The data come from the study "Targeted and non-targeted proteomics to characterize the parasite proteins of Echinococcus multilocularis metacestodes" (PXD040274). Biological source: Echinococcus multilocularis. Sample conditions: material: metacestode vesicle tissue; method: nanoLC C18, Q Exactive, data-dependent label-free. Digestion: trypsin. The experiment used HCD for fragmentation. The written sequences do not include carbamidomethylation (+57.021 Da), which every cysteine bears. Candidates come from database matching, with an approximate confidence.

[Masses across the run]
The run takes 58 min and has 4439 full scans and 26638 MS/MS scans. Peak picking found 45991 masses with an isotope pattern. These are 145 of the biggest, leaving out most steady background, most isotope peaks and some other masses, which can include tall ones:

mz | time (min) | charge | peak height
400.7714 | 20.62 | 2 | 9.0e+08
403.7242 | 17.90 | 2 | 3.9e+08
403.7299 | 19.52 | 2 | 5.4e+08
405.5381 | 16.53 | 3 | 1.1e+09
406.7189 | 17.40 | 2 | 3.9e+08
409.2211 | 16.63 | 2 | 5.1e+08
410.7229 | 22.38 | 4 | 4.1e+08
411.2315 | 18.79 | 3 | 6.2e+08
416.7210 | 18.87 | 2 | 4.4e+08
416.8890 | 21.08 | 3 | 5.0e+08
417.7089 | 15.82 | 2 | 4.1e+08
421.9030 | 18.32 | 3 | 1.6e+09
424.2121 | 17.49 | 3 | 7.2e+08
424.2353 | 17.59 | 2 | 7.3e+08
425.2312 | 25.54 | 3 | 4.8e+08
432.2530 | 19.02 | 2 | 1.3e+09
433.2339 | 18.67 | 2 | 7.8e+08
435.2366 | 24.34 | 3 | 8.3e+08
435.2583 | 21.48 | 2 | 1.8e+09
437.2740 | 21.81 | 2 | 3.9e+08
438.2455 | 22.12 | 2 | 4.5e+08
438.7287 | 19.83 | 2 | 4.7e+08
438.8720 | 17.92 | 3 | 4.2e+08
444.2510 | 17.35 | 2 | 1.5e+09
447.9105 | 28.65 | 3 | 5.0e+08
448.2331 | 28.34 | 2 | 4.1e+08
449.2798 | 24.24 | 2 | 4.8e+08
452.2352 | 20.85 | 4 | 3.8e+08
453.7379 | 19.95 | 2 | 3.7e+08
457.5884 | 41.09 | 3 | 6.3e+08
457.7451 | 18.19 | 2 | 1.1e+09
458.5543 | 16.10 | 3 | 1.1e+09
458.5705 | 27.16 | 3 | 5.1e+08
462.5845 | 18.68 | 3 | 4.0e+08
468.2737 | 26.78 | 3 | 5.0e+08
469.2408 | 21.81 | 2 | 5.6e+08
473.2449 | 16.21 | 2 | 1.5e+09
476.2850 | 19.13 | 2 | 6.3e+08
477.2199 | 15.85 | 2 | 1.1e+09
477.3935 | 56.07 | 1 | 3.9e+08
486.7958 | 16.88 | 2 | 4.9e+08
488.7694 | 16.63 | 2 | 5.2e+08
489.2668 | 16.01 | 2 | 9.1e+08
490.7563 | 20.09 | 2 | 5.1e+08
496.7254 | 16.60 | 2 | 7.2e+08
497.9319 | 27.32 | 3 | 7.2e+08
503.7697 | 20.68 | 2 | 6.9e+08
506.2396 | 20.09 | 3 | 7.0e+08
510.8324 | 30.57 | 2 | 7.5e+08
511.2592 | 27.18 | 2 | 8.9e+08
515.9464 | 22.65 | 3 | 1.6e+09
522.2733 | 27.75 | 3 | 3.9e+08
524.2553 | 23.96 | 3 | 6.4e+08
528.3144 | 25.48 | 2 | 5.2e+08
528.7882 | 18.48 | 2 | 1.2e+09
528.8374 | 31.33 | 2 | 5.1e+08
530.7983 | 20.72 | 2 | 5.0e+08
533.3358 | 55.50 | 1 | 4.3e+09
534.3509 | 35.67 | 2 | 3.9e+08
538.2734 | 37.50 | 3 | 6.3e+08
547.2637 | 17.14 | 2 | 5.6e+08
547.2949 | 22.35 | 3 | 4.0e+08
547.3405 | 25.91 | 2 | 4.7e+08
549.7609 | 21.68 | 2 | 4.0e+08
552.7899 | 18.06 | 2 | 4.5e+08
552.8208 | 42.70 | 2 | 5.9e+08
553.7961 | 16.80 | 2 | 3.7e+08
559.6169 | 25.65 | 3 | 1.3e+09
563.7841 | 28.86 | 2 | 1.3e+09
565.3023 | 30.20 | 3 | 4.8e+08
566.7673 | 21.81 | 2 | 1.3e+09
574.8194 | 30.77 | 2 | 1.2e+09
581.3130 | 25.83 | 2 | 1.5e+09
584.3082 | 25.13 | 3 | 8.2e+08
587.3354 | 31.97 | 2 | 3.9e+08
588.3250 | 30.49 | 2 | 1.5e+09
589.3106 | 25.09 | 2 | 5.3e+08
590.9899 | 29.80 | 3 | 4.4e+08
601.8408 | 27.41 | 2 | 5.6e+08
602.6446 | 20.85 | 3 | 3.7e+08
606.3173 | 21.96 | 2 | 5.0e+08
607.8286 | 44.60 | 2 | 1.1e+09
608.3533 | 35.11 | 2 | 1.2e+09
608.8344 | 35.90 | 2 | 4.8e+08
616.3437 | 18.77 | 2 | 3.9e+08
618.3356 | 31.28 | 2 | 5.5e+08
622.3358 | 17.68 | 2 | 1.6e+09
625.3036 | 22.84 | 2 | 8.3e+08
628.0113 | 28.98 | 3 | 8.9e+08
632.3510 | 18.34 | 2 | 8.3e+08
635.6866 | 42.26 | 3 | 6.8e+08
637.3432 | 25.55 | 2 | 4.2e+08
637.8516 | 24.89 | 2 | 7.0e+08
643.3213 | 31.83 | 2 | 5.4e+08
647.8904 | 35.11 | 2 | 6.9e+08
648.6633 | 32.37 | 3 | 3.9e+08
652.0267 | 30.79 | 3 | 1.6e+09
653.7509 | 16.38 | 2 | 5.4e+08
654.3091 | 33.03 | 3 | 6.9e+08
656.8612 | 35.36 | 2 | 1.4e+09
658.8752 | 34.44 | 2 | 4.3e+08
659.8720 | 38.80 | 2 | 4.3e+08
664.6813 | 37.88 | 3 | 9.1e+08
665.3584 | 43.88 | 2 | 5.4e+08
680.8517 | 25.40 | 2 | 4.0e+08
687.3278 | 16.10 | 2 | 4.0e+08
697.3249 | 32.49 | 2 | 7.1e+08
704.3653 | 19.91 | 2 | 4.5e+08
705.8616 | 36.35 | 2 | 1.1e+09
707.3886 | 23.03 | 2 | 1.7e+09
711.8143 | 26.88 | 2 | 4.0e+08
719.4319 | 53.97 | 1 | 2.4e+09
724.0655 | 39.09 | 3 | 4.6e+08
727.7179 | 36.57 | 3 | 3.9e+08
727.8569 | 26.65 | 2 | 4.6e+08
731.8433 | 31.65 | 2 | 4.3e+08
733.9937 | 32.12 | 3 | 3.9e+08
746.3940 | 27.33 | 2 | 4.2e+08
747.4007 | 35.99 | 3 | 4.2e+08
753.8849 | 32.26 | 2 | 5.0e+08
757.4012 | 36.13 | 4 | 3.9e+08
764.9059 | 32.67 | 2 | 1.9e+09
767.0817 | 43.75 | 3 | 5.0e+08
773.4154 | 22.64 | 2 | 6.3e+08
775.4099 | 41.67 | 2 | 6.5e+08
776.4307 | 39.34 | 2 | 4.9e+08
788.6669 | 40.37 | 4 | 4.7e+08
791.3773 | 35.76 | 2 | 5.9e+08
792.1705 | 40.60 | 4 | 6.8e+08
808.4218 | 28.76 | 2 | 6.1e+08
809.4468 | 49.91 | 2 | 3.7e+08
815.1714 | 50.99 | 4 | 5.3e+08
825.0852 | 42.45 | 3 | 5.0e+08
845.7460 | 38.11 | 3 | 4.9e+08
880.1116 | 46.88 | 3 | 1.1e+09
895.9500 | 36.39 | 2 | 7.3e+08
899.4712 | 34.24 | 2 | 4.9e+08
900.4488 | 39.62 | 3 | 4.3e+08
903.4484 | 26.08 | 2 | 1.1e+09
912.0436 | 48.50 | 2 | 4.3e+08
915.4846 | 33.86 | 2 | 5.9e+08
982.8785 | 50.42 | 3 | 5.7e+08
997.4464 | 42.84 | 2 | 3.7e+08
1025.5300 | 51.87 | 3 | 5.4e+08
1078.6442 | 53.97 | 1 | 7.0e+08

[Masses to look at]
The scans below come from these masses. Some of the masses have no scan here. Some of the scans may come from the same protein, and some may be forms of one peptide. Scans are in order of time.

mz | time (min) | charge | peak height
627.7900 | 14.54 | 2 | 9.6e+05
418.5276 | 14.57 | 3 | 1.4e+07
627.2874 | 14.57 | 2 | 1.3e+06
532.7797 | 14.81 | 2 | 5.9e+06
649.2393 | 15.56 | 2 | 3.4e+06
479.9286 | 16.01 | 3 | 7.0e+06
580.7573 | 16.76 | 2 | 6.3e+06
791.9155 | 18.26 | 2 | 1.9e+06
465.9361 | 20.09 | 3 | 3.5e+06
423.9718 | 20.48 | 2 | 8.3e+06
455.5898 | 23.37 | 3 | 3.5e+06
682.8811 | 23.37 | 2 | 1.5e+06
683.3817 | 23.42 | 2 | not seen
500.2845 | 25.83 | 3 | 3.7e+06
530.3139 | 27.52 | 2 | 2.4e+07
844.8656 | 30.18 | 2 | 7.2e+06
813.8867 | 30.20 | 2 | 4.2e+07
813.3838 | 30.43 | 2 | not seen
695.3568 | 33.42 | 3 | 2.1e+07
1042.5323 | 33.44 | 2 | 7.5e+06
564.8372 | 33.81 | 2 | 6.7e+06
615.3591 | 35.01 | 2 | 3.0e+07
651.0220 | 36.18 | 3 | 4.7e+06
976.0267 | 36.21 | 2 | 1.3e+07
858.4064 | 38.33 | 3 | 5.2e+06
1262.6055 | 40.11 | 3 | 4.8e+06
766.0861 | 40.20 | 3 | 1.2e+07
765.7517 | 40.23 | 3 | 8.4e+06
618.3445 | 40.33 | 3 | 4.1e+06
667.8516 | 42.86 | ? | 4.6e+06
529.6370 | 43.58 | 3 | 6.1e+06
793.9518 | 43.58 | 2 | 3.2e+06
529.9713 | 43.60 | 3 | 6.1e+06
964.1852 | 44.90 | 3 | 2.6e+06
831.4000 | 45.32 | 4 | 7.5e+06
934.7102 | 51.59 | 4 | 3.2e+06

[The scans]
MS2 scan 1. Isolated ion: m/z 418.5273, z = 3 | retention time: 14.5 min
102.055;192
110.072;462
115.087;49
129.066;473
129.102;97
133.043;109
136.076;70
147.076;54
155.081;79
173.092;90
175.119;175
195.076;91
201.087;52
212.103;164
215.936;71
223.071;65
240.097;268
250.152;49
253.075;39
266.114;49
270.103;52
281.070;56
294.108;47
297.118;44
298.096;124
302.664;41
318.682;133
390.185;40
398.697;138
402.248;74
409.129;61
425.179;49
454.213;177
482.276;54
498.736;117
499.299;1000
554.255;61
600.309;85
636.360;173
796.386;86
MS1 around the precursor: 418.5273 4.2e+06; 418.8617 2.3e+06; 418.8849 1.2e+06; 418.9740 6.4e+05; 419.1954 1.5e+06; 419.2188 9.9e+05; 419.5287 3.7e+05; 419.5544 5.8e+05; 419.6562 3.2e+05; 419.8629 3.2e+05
Top hit: EQAECHPNIR 0.99
Ion assignments: y1 = 175.119, y3 = 402.248, y4 = 499.299, y4 2+ = 250.152, y5 = 636.360, y5 2+ = 318.682, y6 = 796.386, y6 2+ = 398.697, y8 2+ = 498.736, y4-NH3 = 482.276, y6-NH3 2+ = 390.185, y7-H2O 2+ = 454.213, y9-NH3 2+ = 554.255, b2-H2O = 240.097, a1 = 102.055, int. AE-CO = 173.092, int. AE = 201.087, int. PN = 212.103, int. CH-CO = 270.103, int. CH = 298.096, imm(H) = 110.072, imm(C(cam)) = 133.043

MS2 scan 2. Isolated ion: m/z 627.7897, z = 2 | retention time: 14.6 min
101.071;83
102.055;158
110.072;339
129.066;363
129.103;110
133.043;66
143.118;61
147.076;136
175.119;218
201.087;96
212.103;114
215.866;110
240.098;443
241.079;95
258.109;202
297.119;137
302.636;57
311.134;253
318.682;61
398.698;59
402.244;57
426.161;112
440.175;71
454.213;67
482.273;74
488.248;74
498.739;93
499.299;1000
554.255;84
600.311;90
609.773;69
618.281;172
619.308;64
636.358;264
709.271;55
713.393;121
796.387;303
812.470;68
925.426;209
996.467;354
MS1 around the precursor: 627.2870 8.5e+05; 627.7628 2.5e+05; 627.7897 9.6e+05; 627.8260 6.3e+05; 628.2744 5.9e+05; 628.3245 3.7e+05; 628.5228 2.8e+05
Top hit: EQAECHPNIR picked at isotope +1 0.99
Ion assignments: y1 = 175.119, y3 = 402.244, y4 = 499.299, y5 = 636.358, y5 2+ = 318.682, y6 = 796.387, y6 2+ = 398.698, y7 = 925.426, y8 = 996.467, y8 2+ = 498.739, b2 = 258.109, y4-NH3 = 482.273, y7-H2O 2+ = 454.213, y9-NH3 2+ = 554.255, b2-H2O = 240.098, b2-NH3 = 241.079, b3-H2O = 311.134, b4-H2O = 440.175, a1 = 102.055, parent-H2O 2+ = 618.281, int. AE = 201.087, int. PN = 212.103, imm(Q) = 101.071, imm(H) = 110.072, imm(C(cam)) = 133.043

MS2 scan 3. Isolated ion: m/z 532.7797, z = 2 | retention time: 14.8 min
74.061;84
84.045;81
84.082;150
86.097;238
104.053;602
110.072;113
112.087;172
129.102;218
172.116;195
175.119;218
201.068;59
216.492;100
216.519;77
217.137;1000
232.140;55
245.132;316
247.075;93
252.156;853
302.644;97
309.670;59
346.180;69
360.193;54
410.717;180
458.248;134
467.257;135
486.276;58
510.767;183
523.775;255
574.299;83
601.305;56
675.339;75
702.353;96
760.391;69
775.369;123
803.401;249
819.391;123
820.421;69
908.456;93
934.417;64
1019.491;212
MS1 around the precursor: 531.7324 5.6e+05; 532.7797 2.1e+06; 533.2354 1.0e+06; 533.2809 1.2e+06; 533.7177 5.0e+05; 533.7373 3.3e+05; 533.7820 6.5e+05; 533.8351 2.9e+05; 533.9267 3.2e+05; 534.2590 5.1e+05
Top hit: MLRGREM(ox)R 0.35; or other 0.65
Ion assignments: y1 = 175.119, y6 = 820.421, y6 2+ = 410.717, y7 2+ = 467.257, b2 = 245.132, y6-NH3 = 803.401, a2 = 217.137, parent-H2O 2+ = 523.775, imm(E-H2O) = 84.045, imm(L/I) = 86.097, imm(M) = 104.053, imm(R-NH3) = 112.087

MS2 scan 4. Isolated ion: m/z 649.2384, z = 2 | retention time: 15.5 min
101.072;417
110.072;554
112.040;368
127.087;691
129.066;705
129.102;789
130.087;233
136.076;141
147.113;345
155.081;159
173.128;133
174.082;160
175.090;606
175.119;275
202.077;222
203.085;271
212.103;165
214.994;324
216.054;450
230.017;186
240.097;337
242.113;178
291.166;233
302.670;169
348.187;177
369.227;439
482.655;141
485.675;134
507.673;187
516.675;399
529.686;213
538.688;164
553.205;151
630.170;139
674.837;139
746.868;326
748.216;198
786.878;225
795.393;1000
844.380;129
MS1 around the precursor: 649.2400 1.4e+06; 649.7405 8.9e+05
Top hit: no confident match

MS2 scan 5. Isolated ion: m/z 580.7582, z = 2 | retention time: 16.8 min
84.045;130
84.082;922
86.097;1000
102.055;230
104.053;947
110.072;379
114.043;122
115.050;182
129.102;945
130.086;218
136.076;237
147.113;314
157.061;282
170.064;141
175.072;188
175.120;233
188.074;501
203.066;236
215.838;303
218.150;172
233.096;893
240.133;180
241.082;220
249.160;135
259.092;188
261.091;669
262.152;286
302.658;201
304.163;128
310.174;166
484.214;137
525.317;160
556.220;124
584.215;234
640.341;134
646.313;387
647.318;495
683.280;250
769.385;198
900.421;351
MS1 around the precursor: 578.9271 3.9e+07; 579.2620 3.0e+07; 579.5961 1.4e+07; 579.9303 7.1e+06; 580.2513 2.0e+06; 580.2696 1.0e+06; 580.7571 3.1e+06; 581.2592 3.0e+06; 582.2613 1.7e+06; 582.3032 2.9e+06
Top hit: MEMEDAHVAK 0.99
Ion assignments: y1 = 147.113, y2 = 218.150, y5 = 525.317, y6 = 640.341, y7 = 769.385, y8 = 900.421, b2 = 261.091, y1-H2O = 129.102, y1-NH3 = 130.086, a2 = 233.096, imm(E-H2O) = 84.045, imm(K-NH3) = 84.082, imm(E) = 102.055, imm(M) = 104.053, imm(H) = 110.072

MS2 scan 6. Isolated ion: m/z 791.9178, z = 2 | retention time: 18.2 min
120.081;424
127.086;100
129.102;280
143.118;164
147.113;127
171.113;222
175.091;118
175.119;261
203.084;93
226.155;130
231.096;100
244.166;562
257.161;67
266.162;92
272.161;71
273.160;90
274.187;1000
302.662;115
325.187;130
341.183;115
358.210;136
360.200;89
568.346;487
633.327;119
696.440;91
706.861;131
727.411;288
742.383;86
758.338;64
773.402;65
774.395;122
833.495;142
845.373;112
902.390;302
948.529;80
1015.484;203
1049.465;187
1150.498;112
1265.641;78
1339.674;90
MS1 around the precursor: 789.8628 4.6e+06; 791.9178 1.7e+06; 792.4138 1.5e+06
Top hit: VAFSTEDHKPINPK 0.99
Ion assignments: y1 = 147.113, y2 = 244.166, y3 = 358.210, y5 = 568.346, y6 = 696.440, y7 = 833.495, y8 = 948.529, y11 = 1265.641, y11 2+ = 633.327, y12 2+ = 706.861, y13 2+ = 742.383, b2 = 171.113, b9 = 1015.484, b12 = 1339.674, y1-H2O = 129.102, y2-H2O = 226.155, y3-NH3 = 341.183, a2 = 143.118, int. TE = 231.096, int. HK = 266.162, int. PIN = 325.187, imm(F) = 120.081

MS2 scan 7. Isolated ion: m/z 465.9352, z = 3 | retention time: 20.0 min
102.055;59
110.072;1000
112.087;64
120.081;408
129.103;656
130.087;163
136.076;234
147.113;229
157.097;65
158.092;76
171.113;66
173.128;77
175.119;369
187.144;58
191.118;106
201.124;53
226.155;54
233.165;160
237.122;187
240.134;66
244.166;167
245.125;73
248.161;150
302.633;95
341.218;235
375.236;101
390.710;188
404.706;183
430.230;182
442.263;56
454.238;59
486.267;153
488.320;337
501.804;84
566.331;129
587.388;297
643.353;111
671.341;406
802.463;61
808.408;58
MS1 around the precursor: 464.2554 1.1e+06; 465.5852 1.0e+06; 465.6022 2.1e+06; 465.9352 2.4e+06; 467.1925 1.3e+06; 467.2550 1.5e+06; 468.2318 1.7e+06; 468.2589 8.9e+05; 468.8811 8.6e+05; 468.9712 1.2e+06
Top hit: RITDAGGHVILSR picked at isotope +1 0.99
Ion assignments: y1 = 175.119, y3 = 375.236, y4 = 488.320, y5 = 587.388, b4 = 486.267, b7 = 671.341, b8 = 808.408, b8 2+ = 404.706, b9 2+ = 454.238, y1-NH3 = 158.092, y2-NH3 = 245.125, a7 = 643.353, int. LS-CO = 173.128, int. LS = 201.124, imm(H) = 110.072, imm(R-NH3) = 112.087

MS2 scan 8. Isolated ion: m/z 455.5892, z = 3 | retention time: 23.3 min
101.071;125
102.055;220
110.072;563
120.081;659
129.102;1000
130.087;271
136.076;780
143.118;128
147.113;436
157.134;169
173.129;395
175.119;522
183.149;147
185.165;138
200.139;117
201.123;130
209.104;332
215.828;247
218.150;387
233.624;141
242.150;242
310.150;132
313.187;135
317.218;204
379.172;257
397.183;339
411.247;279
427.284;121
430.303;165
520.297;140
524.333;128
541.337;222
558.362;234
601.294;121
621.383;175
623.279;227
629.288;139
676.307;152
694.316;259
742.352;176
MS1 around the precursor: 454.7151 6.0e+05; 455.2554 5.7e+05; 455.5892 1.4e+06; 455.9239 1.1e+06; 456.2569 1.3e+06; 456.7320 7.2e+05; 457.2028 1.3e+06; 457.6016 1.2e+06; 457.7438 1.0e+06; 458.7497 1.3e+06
Top hit: AHTSPEAIQLVAK 0.99
Ion assignments: y1 = 147.113, y2 = 218.150, y3 = 317.218, y4 = 430.303, y5 = 558.362, b2 = 209.104, b3 = 310.150, b4 = 397.183, b6 = 623.279, b7 = 694.316, y1-H2O = 129.102, y1-NH3 = 130.087, y2-H2O = 200.139, y2-NH3 = 201.123, y5-NH3 = 541.337, b4-H2O = 379.172, b7-H2O = 676.307, int. IQ = 242.150, int. AIQ = 313.187, imm(Q) = 101.071, imm(E) = 102.055, imm(H) = 110.072

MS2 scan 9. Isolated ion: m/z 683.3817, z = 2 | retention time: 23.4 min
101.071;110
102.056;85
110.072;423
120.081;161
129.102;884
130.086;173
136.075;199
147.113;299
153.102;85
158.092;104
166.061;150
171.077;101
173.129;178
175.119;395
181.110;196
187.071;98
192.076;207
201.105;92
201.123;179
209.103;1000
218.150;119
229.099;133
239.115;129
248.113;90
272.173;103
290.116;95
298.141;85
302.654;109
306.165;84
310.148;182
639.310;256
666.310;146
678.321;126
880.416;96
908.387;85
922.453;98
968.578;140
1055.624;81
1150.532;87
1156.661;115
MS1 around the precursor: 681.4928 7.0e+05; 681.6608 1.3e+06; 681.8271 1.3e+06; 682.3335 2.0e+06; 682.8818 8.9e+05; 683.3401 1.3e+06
Top hit: AHTSPEAIQLVAK picked at isotope +1 0.90
Ion assignments: y1 = 147.113, y2 = 218.150, y9 = 968.578, y11 = 1156.661, b2 = 209.103, b3 = 310.148, y1-H2O = 129.102, y1-NH3 = 130.086, y2-NH3 = 201.123, a2 = 181.110, int. PEA = 298.141, imm(Q) = 101.071, imm(E) = 102.056, imm(H) = 110.072

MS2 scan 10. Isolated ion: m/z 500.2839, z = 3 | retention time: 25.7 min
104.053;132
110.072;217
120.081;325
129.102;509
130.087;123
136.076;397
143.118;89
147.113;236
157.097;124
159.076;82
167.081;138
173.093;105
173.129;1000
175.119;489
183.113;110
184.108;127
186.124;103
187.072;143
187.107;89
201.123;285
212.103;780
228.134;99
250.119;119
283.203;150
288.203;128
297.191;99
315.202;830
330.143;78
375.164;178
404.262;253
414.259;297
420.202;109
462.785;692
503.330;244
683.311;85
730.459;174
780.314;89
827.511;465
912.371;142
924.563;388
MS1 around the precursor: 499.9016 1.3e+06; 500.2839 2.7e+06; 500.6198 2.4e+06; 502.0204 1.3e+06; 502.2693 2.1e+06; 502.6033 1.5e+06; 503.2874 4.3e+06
Top hit: SLPNYPPGGLVTKR 0.99
Ion assignments: y1 = 175.119, y3 = 404.262, y4 = 503.330, y7 = 730.459, y8 = 827.511, y8 2+ = 414.259, y9 = 924.563, y9 2+ = 462.785, b2 = 201.123, b2-H2O = 183.113, a2 = 173.129, int. PN-CO = 184.108, int. PN = 212.103, int. GGL = 228.134, int. PNY = 375.164, imm(Y) = 136.076

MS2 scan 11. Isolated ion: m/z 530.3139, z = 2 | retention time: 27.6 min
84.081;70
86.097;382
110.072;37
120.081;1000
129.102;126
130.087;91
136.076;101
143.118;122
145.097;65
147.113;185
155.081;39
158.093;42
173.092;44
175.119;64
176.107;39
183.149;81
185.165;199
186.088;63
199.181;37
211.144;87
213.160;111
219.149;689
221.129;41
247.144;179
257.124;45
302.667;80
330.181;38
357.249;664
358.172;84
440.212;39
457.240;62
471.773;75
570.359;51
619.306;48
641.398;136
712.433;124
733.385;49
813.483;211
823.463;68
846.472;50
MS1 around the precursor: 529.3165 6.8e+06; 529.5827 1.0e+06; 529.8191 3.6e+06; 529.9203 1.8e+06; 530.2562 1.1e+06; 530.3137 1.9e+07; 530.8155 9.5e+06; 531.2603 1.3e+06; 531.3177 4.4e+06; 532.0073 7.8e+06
Top hit: VFTAANVPIK 0.99
Ion assignments: y1 = 147.113, y3 = 357.249, y5 = 570.359, y6 = 641.398, y7 = 712.433, y8 = 813.483, b2 = 247.144, y1-H2O = 129.102, y1-NH3 = 130.087, y9-H2O 2+ = 471.773, b3-H2O = 330.181, a2 = 219.149, int. TA-CO = 145.097, int. TA-H2O = 155.081, int. AN-CO = 158.093, int. TA = 173.092, int. PI-CO = 183.149, int. AN = 186.088, int. PI = 211.144, int. AAN = 257.124, int. TAAN = 358.172, imm(K-NH3) = 84.081, imm(L/I) = 86.097, imm(F) = 120.081

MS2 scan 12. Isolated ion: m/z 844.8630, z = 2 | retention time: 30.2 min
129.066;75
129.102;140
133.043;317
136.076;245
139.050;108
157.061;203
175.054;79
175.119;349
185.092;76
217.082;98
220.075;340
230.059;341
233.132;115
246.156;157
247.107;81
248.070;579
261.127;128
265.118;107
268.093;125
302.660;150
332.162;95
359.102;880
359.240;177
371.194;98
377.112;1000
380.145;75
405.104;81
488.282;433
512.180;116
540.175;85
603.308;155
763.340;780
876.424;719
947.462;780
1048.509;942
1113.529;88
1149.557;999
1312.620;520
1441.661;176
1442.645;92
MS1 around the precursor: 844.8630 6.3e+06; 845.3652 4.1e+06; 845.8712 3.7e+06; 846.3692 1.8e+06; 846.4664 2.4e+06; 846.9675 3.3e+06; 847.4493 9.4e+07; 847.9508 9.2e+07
Top hit: CSEYTTAICDEIAR 0.99
Ion assignments: y1 = 175.119, y2 = 246.156, y3 = 359.240, y4 = 488.282, y5 = 603.308, y6 = 763.340, y7 = 876.424, y8 = 947.462, y9 = 1048.509, y10 = 1149.557, y11 = 1312.620, y12 = 1441.661, b2 = 248.070, b3 = 377.112, b4 = 540.175, b2-H2O = 230.059, b3-H2O = 359.102, a1 = 133.043, a2 = 220.075, a4 = 512.180, int. SE = 217.082, int. YT-H2O = 247.107, int. YT = 265.118, int. SEY = 380.145, int. CDE = 405.104, imm(Y) = 136.076

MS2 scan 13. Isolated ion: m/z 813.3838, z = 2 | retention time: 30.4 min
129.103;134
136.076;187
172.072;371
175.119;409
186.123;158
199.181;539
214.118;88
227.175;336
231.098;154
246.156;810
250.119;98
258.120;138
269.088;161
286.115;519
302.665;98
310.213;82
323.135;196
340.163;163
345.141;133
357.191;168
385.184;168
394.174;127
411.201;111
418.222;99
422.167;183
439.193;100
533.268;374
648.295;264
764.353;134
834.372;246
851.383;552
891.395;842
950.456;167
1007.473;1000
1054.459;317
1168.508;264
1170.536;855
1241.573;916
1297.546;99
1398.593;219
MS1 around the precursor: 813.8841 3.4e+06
Top hit: GNNVAYGVSSMQGWR 0.90
Ion assignments: y1 = 175.119, y3 = 418.222, y6 = 764.353, y7 = 851.383, y8 = 950.456, y9 = 1007.473, y10 = 1170.536, y11 = 1241.573, b2 = 172.072, b3 = 286.115, b4 = 385.184, b3-NH3 = 269.088, b5-NH3 = 439.193, a3 = 258.120, a4 = 357.191, int. NV-CO = 186.123, int. NV = 214.118, imm(Y) = 136.076
Likely co-fragmented peptide: ILTENYGWDATDAR/2 at m/z 812.89, with b2 = 227.175, y2 = 246.156, y5 = 533.268, y6 = 648.295, y7 = 834.372, y8 = 891.395, y9 = 1054.459, y10 = 1168.508, y11 = 1297.546, y12 = 1398.593

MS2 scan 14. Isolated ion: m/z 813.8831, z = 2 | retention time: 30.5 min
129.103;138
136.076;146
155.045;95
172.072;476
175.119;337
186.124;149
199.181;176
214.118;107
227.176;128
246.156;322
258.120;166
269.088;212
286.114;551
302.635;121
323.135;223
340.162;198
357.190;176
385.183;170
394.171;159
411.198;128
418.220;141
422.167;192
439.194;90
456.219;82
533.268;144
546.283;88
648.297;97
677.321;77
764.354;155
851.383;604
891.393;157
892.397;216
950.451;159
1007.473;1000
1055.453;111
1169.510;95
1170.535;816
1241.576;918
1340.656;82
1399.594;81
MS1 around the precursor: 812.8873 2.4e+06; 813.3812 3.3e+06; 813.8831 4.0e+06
Top hit: GNNVAYGVSSMQGWR picked at isotope +1 0.99
Ion assignments: y1 = 175.119, y3 = 418.220, y4 = 546.283, y5 = 677.321, y6 = 764.354, y7 = 851.383, y8 = 950.451, y9 = 1007.473, y10 = 1170.535, y11 = 1241.576, b2 = 172.072, b3 = 286.114, b4 = 385.183, b5 = 456.219, b2-NH3 = 155.045, b3-NH3 = 269.088, b5-NH3 = 439.194, a3 = 258.120, a4 = 357.190, int. NV-CO = 186.124, int. NV = 214.118, imm(Y) = 136.076

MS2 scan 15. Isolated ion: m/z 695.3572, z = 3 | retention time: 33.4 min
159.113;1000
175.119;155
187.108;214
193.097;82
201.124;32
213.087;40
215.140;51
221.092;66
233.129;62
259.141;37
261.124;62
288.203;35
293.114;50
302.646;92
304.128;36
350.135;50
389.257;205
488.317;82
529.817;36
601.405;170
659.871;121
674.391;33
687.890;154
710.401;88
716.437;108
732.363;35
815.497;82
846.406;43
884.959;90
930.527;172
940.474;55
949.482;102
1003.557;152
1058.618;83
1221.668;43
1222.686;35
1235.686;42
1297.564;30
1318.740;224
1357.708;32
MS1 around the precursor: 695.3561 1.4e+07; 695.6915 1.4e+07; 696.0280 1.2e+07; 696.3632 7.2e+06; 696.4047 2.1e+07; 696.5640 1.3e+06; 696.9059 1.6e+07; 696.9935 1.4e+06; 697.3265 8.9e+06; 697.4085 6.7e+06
Top hit: SVEGYETPYKDVDIVTIR 0.99
Ion assignments: y1 = 175.119, y2 = 288.203, y3 = 389.257, y4 = 488.317, y5 = 601.405, y6 = 716.437, y7 = 815.497, y8 = 930.527, y9 = 1058.618, y9 2+ = 529.817, y11 = 1318.740, y11 2+ = 659.871, y12 2+ = 710.401, y15 2+ = 884.959, y16 2+ = 949.482, b2 = 187.108, y16-H2O 2+ = 940.474, a2 = 159.113, int. GY-CO = 193.097, int. VT = 201.124, int. TI = 215.140, int. GY = 221.092, int. PY-CO = 233.129, int. PY = 261.124, int. YE = 293.114, int. EGY = 350.135

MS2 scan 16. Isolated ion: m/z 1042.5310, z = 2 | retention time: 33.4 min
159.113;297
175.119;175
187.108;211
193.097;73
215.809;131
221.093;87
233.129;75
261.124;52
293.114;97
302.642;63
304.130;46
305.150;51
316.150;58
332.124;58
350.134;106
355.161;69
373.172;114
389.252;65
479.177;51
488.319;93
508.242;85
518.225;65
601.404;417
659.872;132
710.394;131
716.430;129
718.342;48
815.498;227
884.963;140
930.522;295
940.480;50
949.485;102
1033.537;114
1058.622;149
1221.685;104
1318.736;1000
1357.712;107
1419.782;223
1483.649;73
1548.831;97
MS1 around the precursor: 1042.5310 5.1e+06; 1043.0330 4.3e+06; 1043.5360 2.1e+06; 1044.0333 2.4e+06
The same neutral mass as scan 15, at another charge and at about the same time. Shared peaks include scan 15's y7, y8, y9, y11, y11 2+, y12 2+, y15 2+ and y16 2+.
Top hit: SVEGYETPYKDVDIVTIR 0.99
Ion assignments: y1 = 175.119, y3 = 389.252, y4 = 488.319, y5 = 601.404, y6 = 716.430, y7 = 815.498, y8 = 930.522, y9 = 1058.622, y10 = 1221.685, y11 = 1318.736, y11 2+ = 659.872, y12 = 1419.782, y12 2+ = 710.394, y13 = 1548.831, y15 2+ = 884.963, y16 2+ = 949.485, b2 = 187.108, b3 = 316.150, b4 = 373.172, b13 = 1483.649, y16-H2O 2+ = 940.480, b4-H2O = 355.161, b5-H2O = 518.225, a2 = 159.113, int. GY-CO = 193.097, int. GY = 221.093, int. PY-CO = 233.129, int. PY = 261.124, int. YE = 293.114, int. EGY-H2O = 332.124, int. EGY = 350.134, int. EGYE = 479.177, int. PYKDVD = 718.342

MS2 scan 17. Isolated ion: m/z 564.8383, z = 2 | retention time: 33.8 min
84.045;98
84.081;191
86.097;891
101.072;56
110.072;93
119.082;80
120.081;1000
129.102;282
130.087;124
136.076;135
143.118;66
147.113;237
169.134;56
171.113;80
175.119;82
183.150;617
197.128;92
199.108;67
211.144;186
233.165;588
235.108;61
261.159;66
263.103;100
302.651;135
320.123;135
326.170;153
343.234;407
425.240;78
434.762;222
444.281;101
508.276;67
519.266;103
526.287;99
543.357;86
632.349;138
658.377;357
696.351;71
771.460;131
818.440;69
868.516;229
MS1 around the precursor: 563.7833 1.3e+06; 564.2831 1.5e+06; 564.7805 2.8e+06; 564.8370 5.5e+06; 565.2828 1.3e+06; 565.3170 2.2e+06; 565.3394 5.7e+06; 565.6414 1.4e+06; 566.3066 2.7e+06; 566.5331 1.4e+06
Top hit: FIPIDVTPVK 0.99
Ion assignments: y1 = 147.113, y3 = 343.234, y4 = 444.281, y5 = 543.357, y6 = 658.377, y7 = 771.460, y8 = 868.516, y8 2+ = 434.762, b2 = 261.159, y1-H2O = 129.102, y1-NH3 = 130.087, a2 = 233.165, int. PV-CO = 169.134, int. TP-CO = 171.113, int. IP-CO = 183.150, int. PV = 197.128, int. TP = 199.108, int. IP = 211.144, int. PID = 326.170, int. PIDV = 425.240, int. PIDVT = 526.287, imm(K-NH3) = 84.081, imm(L/I) = 86.097, imm(F) = 120.081

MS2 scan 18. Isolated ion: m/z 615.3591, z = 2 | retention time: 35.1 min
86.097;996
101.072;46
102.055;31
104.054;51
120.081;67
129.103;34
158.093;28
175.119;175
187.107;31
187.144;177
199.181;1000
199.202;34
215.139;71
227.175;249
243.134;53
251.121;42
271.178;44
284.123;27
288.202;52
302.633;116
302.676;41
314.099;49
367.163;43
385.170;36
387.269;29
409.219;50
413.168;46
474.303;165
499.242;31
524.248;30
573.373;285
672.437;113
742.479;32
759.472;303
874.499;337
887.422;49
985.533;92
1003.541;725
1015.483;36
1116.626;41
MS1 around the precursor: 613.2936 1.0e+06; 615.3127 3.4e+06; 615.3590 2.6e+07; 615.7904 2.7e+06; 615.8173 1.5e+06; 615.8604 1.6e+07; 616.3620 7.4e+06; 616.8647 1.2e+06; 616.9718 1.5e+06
Top hit: LIEDSVVSVLR 0.99
Ion assignments: y1 = 175.119, y2 = 288.202, y3 = 387.269, y4 = 474.303, y5 = 573.373, y6 = 672.437, y7 = 759.472, y8 = 874.499, y9 = 1003.541, y10 = 1116.626, b2 = 227.175, y1-NH3 = 158.093, y2-NH3 = 271.178, y9-H2O = 985.533, a2 = 199.181, int. SV = 187.107, int. IE = 243.134, imm(L/I) = 86.097, imm(E) = 102.055
Likely co-fragmented peptide: TIQSYIDSFR/2 at m/z 615.31, with b2 = 215.139, y3 = 409.219, y4 = 524.248, y7 = 887.422, y8 = 1015.483

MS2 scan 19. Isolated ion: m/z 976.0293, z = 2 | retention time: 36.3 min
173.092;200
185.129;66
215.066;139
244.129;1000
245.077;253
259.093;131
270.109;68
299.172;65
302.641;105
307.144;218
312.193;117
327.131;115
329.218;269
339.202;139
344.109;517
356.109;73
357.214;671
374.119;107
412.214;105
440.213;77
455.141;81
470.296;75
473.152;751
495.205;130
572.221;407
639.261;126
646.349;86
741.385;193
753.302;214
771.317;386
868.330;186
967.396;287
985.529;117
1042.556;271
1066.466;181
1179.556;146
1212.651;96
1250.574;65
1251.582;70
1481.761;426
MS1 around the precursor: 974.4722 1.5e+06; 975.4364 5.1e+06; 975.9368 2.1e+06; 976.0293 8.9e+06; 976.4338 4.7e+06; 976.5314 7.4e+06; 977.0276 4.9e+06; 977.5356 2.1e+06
Top hit: TAALIPGDGIGPEISNAVQK 0.90
Ion assignments: y6 = 646.349, y9 = 985.529, y10 = 1042.556, y12 = 1212.651, y15 = 1481.761, y15 2+ = 741.385, b2 = 173.092, b3 = 244.129, b4 = 357.214, b5 = 470.296, b4-H2O = 339.202, a4 = 329.218, int. PGD = 270.109, int. AVQ = 299.172, int. PGDG = 327.131, int. PGDGI = 440.213

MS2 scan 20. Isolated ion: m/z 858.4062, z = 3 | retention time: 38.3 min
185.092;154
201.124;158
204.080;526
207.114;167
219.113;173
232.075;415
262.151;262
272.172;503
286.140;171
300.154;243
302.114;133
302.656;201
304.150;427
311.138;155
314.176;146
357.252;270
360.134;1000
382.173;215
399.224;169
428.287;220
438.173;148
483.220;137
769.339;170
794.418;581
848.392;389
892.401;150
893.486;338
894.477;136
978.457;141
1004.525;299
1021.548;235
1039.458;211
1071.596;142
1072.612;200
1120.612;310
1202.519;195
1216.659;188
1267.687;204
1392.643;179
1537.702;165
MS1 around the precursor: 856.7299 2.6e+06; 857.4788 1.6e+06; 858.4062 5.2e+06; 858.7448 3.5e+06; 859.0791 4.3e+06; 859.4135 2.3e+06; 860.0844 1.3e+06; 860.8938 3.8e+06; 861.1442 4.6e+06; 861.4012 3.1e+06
Top hit: SGSTSVVAFVTPTHYFIANCGDSR 0.90
Ion assignments: y2 = 262.151, y8 = 892.401, y9 = 1039.458, y10 = 1202.519, y13 = 1537.702, y13 2+ = 769.339, y17 2+ = 978.457
Likely co-fragmented peptide: CAQMWDLASNQFVQVGGHDAPIK/3 at m/z 858.07, with b2 = 232.075, y3 = 357.252, b3 = 360.134, y4 = 428.287, y8 = 794.418, y9 = 893.486, y10 = 1021.548, y11 = 1120.612, y12 = 1267.687

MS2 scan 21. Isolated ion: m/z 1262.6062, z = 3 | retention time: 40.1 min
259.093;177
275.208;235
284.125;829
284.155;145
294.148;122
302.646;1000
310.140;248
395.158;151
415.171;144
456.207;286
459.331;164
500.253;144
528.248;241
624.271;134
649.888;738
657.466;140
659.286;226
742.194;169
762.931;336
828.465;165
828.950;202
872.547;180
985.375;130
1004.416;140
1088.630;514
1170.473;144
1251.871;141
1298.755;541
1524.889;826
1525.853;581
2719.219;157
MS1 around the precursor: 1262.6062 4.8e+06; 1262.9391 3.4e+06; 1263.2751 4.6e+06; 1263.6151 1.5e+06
Top hit: no reliable match

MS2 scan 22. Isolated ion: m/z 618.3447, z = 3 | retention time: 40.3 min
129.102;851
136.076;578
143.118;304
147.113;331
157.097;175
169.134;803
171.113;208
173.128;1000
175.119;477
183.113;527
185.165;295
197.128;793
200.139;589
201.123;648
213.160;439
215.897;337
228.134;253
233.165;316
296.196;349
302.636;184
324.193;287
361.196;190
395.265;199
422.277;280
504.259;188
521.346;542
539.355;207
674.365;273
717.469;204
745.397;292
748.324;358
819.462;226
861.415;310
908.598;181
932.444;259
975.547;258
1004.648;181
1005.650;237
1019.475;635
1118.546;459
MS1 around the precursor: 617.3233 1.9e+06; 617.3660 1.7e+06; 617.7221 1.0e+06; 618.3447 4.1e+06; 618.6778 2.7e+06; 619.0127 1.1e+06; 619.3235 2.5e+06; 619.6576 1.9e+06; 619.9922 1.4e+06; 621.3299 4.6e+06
Top hit: QVLVVPVVSALDEYGHK 0.99
Ion assignments: y1 = 147.113, y4 = 504.259, y6 = 748.324, y7 = 861.415, y8 = 932.444, y9 = 1019.475, y10 = 1118.546, b2 = 228.134, b5 = 539.355, y1-H2O = 129.102, b3-NH3 = 324.193, b4-H2O = 422.277, b5-H2O = 521.346, b7-H2O = 717.469, a2 = 200.139, int. VVP = 296.196, int. VVPV = 395.265, imm(Y) = 136.076

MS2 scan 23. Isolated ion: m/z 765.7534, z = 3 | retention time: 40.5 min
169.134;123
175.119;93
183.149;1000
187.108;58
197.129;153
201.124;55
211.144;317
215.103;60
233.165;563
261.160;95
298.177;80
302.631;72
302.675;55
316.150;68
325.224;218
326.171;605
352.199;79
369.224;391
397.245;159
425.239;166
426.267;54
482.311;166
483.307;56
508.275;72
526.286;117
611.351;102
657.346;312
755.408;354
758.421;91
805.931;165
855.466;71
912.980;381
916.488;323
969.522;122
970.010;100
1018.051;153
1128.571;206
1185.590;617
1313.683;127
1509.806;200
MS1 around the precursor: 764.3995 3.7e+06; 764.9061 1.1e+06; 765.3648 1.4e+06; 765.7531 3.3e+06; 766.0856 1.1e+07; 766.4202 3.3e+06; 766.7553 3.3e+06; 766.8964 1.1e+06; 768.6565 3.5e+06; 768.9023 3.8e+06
Compared with scan 17, the neutral mass is about 1166.58 Da heavier. The peaks in common include that scan's b2. Moved by the same mass, divided by the ion's charge: that scan's y1 to 1313.683 (y12 here), y3 to 1509.806 (y14 here), y8 2+ to 1018.051 (y19 2+ here).
Top hit: FIPIDVTPVKGPDGTFELPPR 0.99
Ion assignments: y1 = 175.119, y3 = 369.224, y4 = 482.311, y5 = 611.351, y6 = 758.421, y8 = 916.488, y10 = 1128.571, y11 = 1185.590, y12 = 1313.683, y12 2+ = 657.346, y14 = 1509.806, y14 2+ = 755.408, y15 2+ = 805.931, y16 2+ = 855.466, y17 2+ = 912.980, y18 2+ = 969.522, y19 2+ = 1018.051, b2 = 261.160, y3-NH3 = 352.199, a2 = 233.165, int. PV-CO = 169.134, int. IP-CO = 183.149, int. DV-CO = 187.108, int. PV = 197.129, int. VT = 201.124, int. IP = 211.144, int. DV = 215.103, int. VTP = 298.177, int. DVT = 316.150, int. PVK = 325.224, int. PID = 326.171, int. VTPV = 397.245, int. PIDV = 425.239, int. PIDVT = 526.286

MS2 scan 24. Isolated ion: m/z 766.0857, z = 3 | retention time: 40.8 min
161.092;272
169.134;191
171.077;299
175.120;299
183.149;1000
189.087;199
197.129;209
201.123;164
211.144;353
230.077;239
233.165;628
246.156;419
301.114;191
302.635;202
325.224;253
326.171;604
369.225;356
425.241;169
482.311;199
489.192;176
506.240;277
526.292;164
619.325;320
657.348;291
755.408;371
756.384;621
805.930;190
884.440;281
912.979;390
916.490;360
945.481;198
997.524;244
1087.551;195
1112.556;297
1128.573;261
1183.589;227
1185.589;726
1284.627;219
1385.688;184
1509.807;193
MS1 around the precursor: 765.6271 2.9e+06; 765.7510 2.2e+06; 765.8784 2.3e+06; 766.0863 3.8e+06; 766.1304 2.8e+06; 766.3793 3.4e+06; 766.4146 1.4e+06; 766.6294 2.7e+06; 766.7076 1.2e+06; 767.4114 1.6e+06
Top hit: FIPIDVTPVKGPDGTFELPPR picked at isotope +1 0.99
Ion assignments: y1 = 175.120, y3 = 369.225, y4 = 482.311, y8 = 916.490, y10 = 1128.573, y11 = 1185.589, y12 2+ = 657.348, y14 = 1509.807, y14 2+ = 755.408, y15 2+ = 805.930, y17 2+ = 912.979, a2 = 233.165, int. PVK = 325.224, int. PID = 326.171, int. PIDV = 425.241, int. PIDVT = 526.292

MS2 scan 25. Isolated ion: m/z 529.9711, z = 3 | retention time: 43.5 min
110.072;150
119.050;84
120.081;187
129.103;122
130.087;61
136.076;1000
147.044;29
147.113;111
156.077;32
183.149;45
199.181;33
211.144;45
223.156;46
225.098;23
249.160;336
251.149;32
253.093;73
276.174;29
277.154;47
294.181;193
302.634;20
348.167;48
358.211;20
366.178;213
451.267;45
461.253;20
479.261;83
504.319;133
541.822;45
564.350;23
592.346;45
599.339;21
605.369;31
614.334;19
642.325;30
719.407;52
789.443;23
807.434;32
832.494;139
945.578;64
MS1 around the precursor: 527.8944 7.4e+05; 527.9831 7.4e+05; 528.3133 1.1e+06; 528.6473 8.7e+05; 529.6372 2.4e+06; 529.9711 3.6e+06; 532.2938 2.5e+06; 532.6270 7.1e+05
Top hit: YLLDHILNTPIFK picked at isotope +1 0.99
Ion assignments: y1 = 147.113, y2 = 294.181, y4 = 504.319, y5 = 605.369, y6 = 719.407, y7 = 832.494, y8 = 945.578, y9 2+ = 541.822, y10 2+ = 599.339, b2 = 277.154, b5 = 642.325, y1-H2O = 129.103, y1-NH3 = 130.087, a2 = 249.160, a5 = 614.334, int. PI-CO = 183.149, int. PI = 211.144, int. HI-CO = 223.156, int. DH-CO = 225.098, int. HI = 251.149, int. DH = 253.093, int. PIF = 358.211, int. LDH = 366.178, int. LLDH = 479.261, imm(H) = 110.072, imm(F) = 120.081, imm(Y) = 136.076

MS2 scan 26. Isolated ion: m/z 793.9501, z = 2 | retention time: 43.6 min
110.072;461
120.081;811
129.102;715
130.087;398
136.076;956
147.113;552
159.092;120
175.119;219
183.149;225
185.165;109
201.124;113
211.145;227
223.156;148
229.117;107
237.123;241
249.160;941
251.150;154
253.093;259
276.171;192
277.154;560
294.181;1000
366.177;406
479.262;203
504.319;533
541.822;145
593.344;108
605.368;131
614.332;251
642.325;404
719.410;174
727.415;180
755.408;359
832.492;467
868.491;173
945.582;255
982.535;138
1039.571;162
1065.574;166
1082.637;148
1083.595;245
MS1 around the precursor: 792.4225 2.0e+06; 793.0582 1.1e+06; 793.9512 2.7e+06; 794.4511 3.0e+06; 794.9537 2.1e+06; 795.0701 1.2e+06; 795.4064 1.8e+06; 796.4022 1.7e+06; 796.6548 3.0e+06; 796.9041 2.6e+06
Top hit: YLLDHILNTPIFK 0.99
Ion assignments: y1 = 147.113, y2 = 294.181, y4 = 504.319, y5 = 605.368, y6 = 719.410, y7 = 832.492, y8 = 945.582, y9 = 1082.637, y9 2+ = 541.822, b2 = 277.154, b5 = 642.325, b6 = 755.408, b7 = 868.491, b8 = 982.535, y1-H2O = 129.102, y1-NH3 = 130.087, y2-H2O = 276.171, b9-H2O = 1065.574, a2 = 249.160, a5 = 614.332, a6 = 727.415, int. PI-CO = 183.149, int. LD-CO = 201.124, int. PI = 211.145, int. HI-CO = 223.156, int. LD = 229.117, int. HI = 251.150, int. DH = 253.093, int. LDH = 366.177, int. LLDH = 479.262, imm(H) = 110.072, imm(F) = 120.081, imm(Y) = 136.076

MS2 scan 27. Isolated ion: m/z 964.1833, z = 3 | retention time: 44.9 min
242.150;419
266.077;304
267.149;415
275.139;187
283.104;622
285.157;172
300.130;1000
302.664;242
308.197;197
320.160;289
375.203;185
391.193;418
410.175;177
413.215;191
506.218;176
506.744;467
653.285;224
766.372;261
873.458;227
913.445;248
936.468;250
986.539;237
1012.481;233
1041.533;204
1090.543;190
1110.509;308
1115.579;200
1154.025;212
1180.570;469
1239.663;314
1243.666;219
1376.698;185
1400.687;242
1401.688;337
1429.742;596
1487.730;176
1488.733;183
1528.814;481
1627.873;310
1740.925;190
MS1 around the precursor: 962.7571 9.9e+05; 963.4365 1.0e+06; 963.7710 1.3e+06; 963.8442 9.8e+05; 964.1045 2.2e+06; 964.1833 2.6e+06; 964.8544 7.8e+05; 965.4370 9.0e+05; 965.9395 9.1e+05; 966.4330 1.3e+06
Top hit: NGQLAQYNFILVVGEKELNNGTVNVR picked at isotope +1 0.80; or NGQLAQYN(deam)FILVVGEKELNNGTVNVR 0.10; or other 0.10
A deamidated peptide is hard to tell from a heavier isotope of the unmodified one.
Ion assignments (best match): y8 = 873.458, y9 = 986.539, y10 = 1115.579, y11 = 1243.666, y13 = 1429.742, y14 = 1528.814, y15 = 1627.873, b3 = 300.130, b4 = 413.215, b3-NH3 = 283.104, int. NFI = 375.203

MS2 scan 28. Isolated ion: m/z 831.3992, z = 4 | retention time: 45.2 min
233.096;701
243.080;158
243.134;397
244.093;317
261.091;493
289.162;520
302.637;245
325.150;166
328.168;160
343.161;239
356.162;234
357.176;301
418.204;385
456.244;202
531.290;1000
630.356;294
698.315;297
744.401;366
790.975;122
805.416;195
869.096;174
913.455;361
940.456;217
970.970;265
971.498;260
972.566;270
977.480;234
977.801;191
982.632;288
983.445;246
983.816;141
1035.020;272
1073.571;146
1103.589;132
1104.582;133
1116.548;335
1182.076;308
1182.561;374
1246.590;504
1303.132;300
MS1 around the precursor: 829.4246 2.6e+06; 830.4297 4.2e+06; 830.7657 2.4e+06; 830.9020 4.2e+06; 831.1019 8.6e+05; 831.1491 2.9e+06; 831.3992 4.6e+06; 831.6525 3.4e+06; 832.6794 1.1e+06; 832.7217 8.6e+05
Top hit: EMIENVIEMYKDTDRFTSSSISNVIENR picked at isotope +2 0.98
Ion assignments: y2 = 289.162, y3 = 418.204, y4 = 531.290, y5 = 630.356, y6 = 744.401, y14 2+ = 805.416, y16 2+ = 913.455, y17 2+ = 970.970, y18 2+ = 1035.020, y19 2+ = 1116.548, y20 2+ = 1182.076, y21 2+ = 1246.590, y22 2+ = 1303.132, y22 3+ = 869.096, b2 = 261.091, b2-H2O = 243.080, b3-H2O = 356.162, b6-H2O = 698.315, a2 = 233.096, int. IE = 243.134, int. EN = 244.093, int. ENV-H2O = 325.150, int. ENV = 343.161, int. IEN = 357.176, int. IENV = 456.244

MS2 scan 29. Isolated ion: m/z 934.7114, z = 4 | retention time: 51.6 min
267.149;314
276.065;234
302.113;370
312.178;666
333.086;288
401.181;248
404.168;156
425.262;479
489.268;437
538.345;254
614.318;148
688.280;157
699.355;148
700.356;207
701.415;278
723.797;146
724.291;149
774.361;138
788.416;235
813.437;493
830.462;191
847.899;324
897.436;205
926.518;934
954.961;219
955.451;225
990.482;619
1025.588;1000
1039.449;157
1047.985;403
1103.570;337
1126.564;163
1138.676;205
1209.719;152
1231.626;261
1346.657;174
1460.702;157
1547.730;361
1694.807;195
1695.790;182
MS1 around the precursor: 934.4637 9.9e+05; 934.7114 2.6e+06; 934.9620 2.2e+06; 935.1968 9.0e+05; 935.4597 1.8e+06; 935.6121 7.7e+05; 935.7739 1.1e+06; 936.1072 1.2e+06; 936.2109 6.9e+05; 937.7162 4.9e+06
Top hit: VKVEDELLVLACDGVWDVFSNDQLCEYLIHR picked at isotope +1 0.99
Ion assignments: y2 = 312.178, y3 = 425.262, y4 = 538.345, y5 = 701.415, y6 = 830.462, y7 = 990.482, y8 = 1103.570, y9 = 1231.626, y10 = 1346.657, y11 = 1460.702, y12 = 1547.730, y12 2+ = 774.361, y13 = 1694.807, y13 2+ = 847.899, y14 2+ = 897.436, y15 2+ = 954.961, y16 2+ = 1047.985, b6 = 700.356, b7 = 813.437, b8 = 926.518, b9 = 1025.588, b10 = 1138.676, b11 = 1209.719, y28-H2O 2+ = 1695.790, int. CD = 276.065, int. WD = 302.113, int. CDG = 333.086, int. VWD = 401.181

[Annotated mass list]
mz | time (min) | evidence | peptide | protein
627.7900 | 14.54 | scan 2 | EQAECHPNIR picked at isotope +1 | Isocitrate dehydrogenase [NAD] subunit, mitochondrial (A0A068XZT3)
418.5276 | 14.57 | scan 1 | EQAECHPNIR | Isocitrate dehydrogenase [NAD] subunit, mitochondrial (A0A068XZT3)
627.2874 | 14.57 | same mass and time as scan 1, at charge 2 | EQAECHPNIR | Isocitrate dehydrogenase [NAD] subunit, mitochondrial (A0A068XZT3)
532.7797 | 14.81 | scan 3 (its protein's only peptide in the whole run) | MLRGREM(ox)R (only a guess) | RNA directed DNA polymerase reverse transcriptase (A0A068XU94), if the peptide is right (rests on one peptide)
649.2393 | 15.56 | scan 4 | unassigned | -
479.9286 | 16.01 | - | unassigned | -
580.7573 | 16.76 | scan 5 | MEMEDAHVAK | Protein phosphatase 1b (A0A068YIP0)
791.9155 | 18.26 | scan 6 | VAFSTEDHKPINPK | Protein phosphatase 1b (A0A068YIP0)
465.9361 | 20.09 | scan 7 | RITDAGGHVILSR picked at isotope +1 | Protein phosphatase 1b (A0A068YIP0)
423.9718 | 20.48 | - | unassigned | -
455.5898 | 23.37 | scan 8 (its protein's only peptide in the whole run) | AHTSPEAIQLVAK | Glycogen synthase kinase 3 beta (A0A068YFJ4) (rests on one peptide)
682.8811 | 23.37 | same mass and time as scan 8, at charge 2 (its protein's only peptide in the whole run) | AHTSPEAIQLVAK | Glycogen synthase kinase 3 beta (A0A068YFJ4) (rests on one peptide)
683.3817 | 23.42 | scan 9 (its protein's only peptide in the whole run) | AHTSPEAIQLVAK picked at isotope +1 | Glycogen synthase kinase 3 beta (A0A068YFJ4) (rests on one peptide)
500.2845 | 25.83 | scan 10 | SLPNYPPGGLVTKR | Protein phosphatase 1b (A0A068YIP0)
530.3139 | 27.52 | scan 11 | VFTAANVPIK | Isocitrate dehydrogenase [NAD] subunit, mitochondrial (A0A068XZT3)
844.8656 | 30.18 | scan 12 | CSEYTTAICDEIAR | Isocitrate dehydrogenase [NAD] subunit, mitochondrial (A0A068XZT3)
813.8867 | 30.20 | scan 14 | GNNVAYGVSSMQGWR picked at isotope +1 | Protein phosphatase 1b (A0A068YIP0)
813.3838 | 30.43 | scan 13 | GNNVAYGVSSMQGWR | Protein phosphatase 1b (A0A068YIP0)
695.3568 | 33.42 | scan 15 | SVEGYETPYKDVDIVTIR | Isocitrate dehydrogenase [NAD] subunit, mitochondrial (A0A068XZT3)
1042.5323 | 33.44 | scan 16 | SVEGYETPYKDVDIVTIR | Isocitrate dehydrogenase [NAD] subunit, mitochondrial (A0A068XZT3)
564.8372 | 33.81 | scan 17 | FIPIDVTPVK | Isocitrate dehydrogenase [NAD] subunit, mitochondrial (A0A068XZT3)
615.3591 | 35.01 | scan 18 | LIEDSVVSVLR | Isocitrate dehydrogenase [NAD] subunit, mitochondrial (A0A068XZT3)
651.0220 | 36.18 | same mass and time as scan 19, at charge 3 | TAALIPGDGIGPEISNAVQK | Isocitrate dehydrogenase [NAD] subunit, mitochondrial (A0A068XZT3)
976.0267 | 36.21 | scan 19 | TAALIPGDGIGPEISNAVQK | Isocitrate dehydrogenase [NAD] subunit, mitochondrial (A0A068XZT3)
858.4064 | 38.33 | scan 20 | SGSTSVVAFVTPTHYFIANCGDSR | Protein phosphatase 1b (A0A068YIP0)
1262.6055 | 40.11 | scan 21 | unassigned | -
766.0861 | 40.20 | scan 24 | FIPIDVTPVKGPDGTFELPPR picked at isotope +1 | Isocitrate dehydrogenase [NAD] subunit, mitochondrial (A0A068XZT3)
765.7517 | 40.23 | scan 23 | FIPIDVTPVKGPDGTFELPPR | Isocitrate dehydrogenase [NAD] subunit, mitochondrial (A0A068XZT3)
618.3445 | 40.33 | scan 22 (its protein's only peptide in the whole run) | QVLVVPVVSALDEYGHK | threonine--tRNA ligase (A0A068Y0I8) (rests on one peptide)
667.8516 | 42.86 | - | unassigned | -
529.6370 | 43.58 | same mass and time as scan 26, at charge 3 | YLLDHILNTPIFK | Protein phosphatase 1b (A0A068YIP0)
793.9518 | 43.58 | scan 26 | YLLDHILNTPIFK | Protein phosphatase 1b (A0A068YIP0)
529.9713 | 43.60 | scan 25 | YLLDHILNTPIFK picked at isotope +1 | Protein phosphatase 1b (A0A068YIP0)
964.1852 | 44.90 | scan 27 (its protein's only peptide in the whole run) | NGQLAQYNFILVVGEKELNNGTVNVR picked at isotope +1 (uncertain) | threonine--tRNA ligase (A0A068Y0I8) (rests on one peptide)
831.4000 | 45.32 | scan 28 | EMIENVIEMYKDTDRFTSSSISNVIENR picked at isotope +2 | Protein phosphatase 1b (A0A068YIP0)
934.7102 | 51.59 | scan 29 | VKVEDELLVLACDGVWDVFSNDQLCEYLIHR picked at isotope +1 | Protein phosphatase 1b (A0A068YIP0)

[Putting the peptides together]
- Scans 1, 2, 11, 12, 15, 16, 17, 18, 19, 23 and 24: 8 peptides of Isocitrate dehydrogenase [NAD] subunit, mitochondrial (EmuJ_000344100, A0A068XZT3). These scans cover residues 28-78, 124-141, 212-221, 320-330 and 345-358 of its 361 residues.
- Scans 5, 6, 7, 10, 13, 14, 20, 25, 26, 28 and 29: 9 peptides of Protein phosphatase 1b (EmuJ_001088700, A0A068YIP0). These scans cover residues 19-43, 74-86, 125-148, 157-170, 174-186, 227-257 and 314-355 of its 380 residues.
- Scans 22 and 27: 2 peptides of threonine--tRNA ligase (EmuJ_000375800, A0A068Y0I8). These scans cover residues 617-633 and 661-686 of its 720 residues.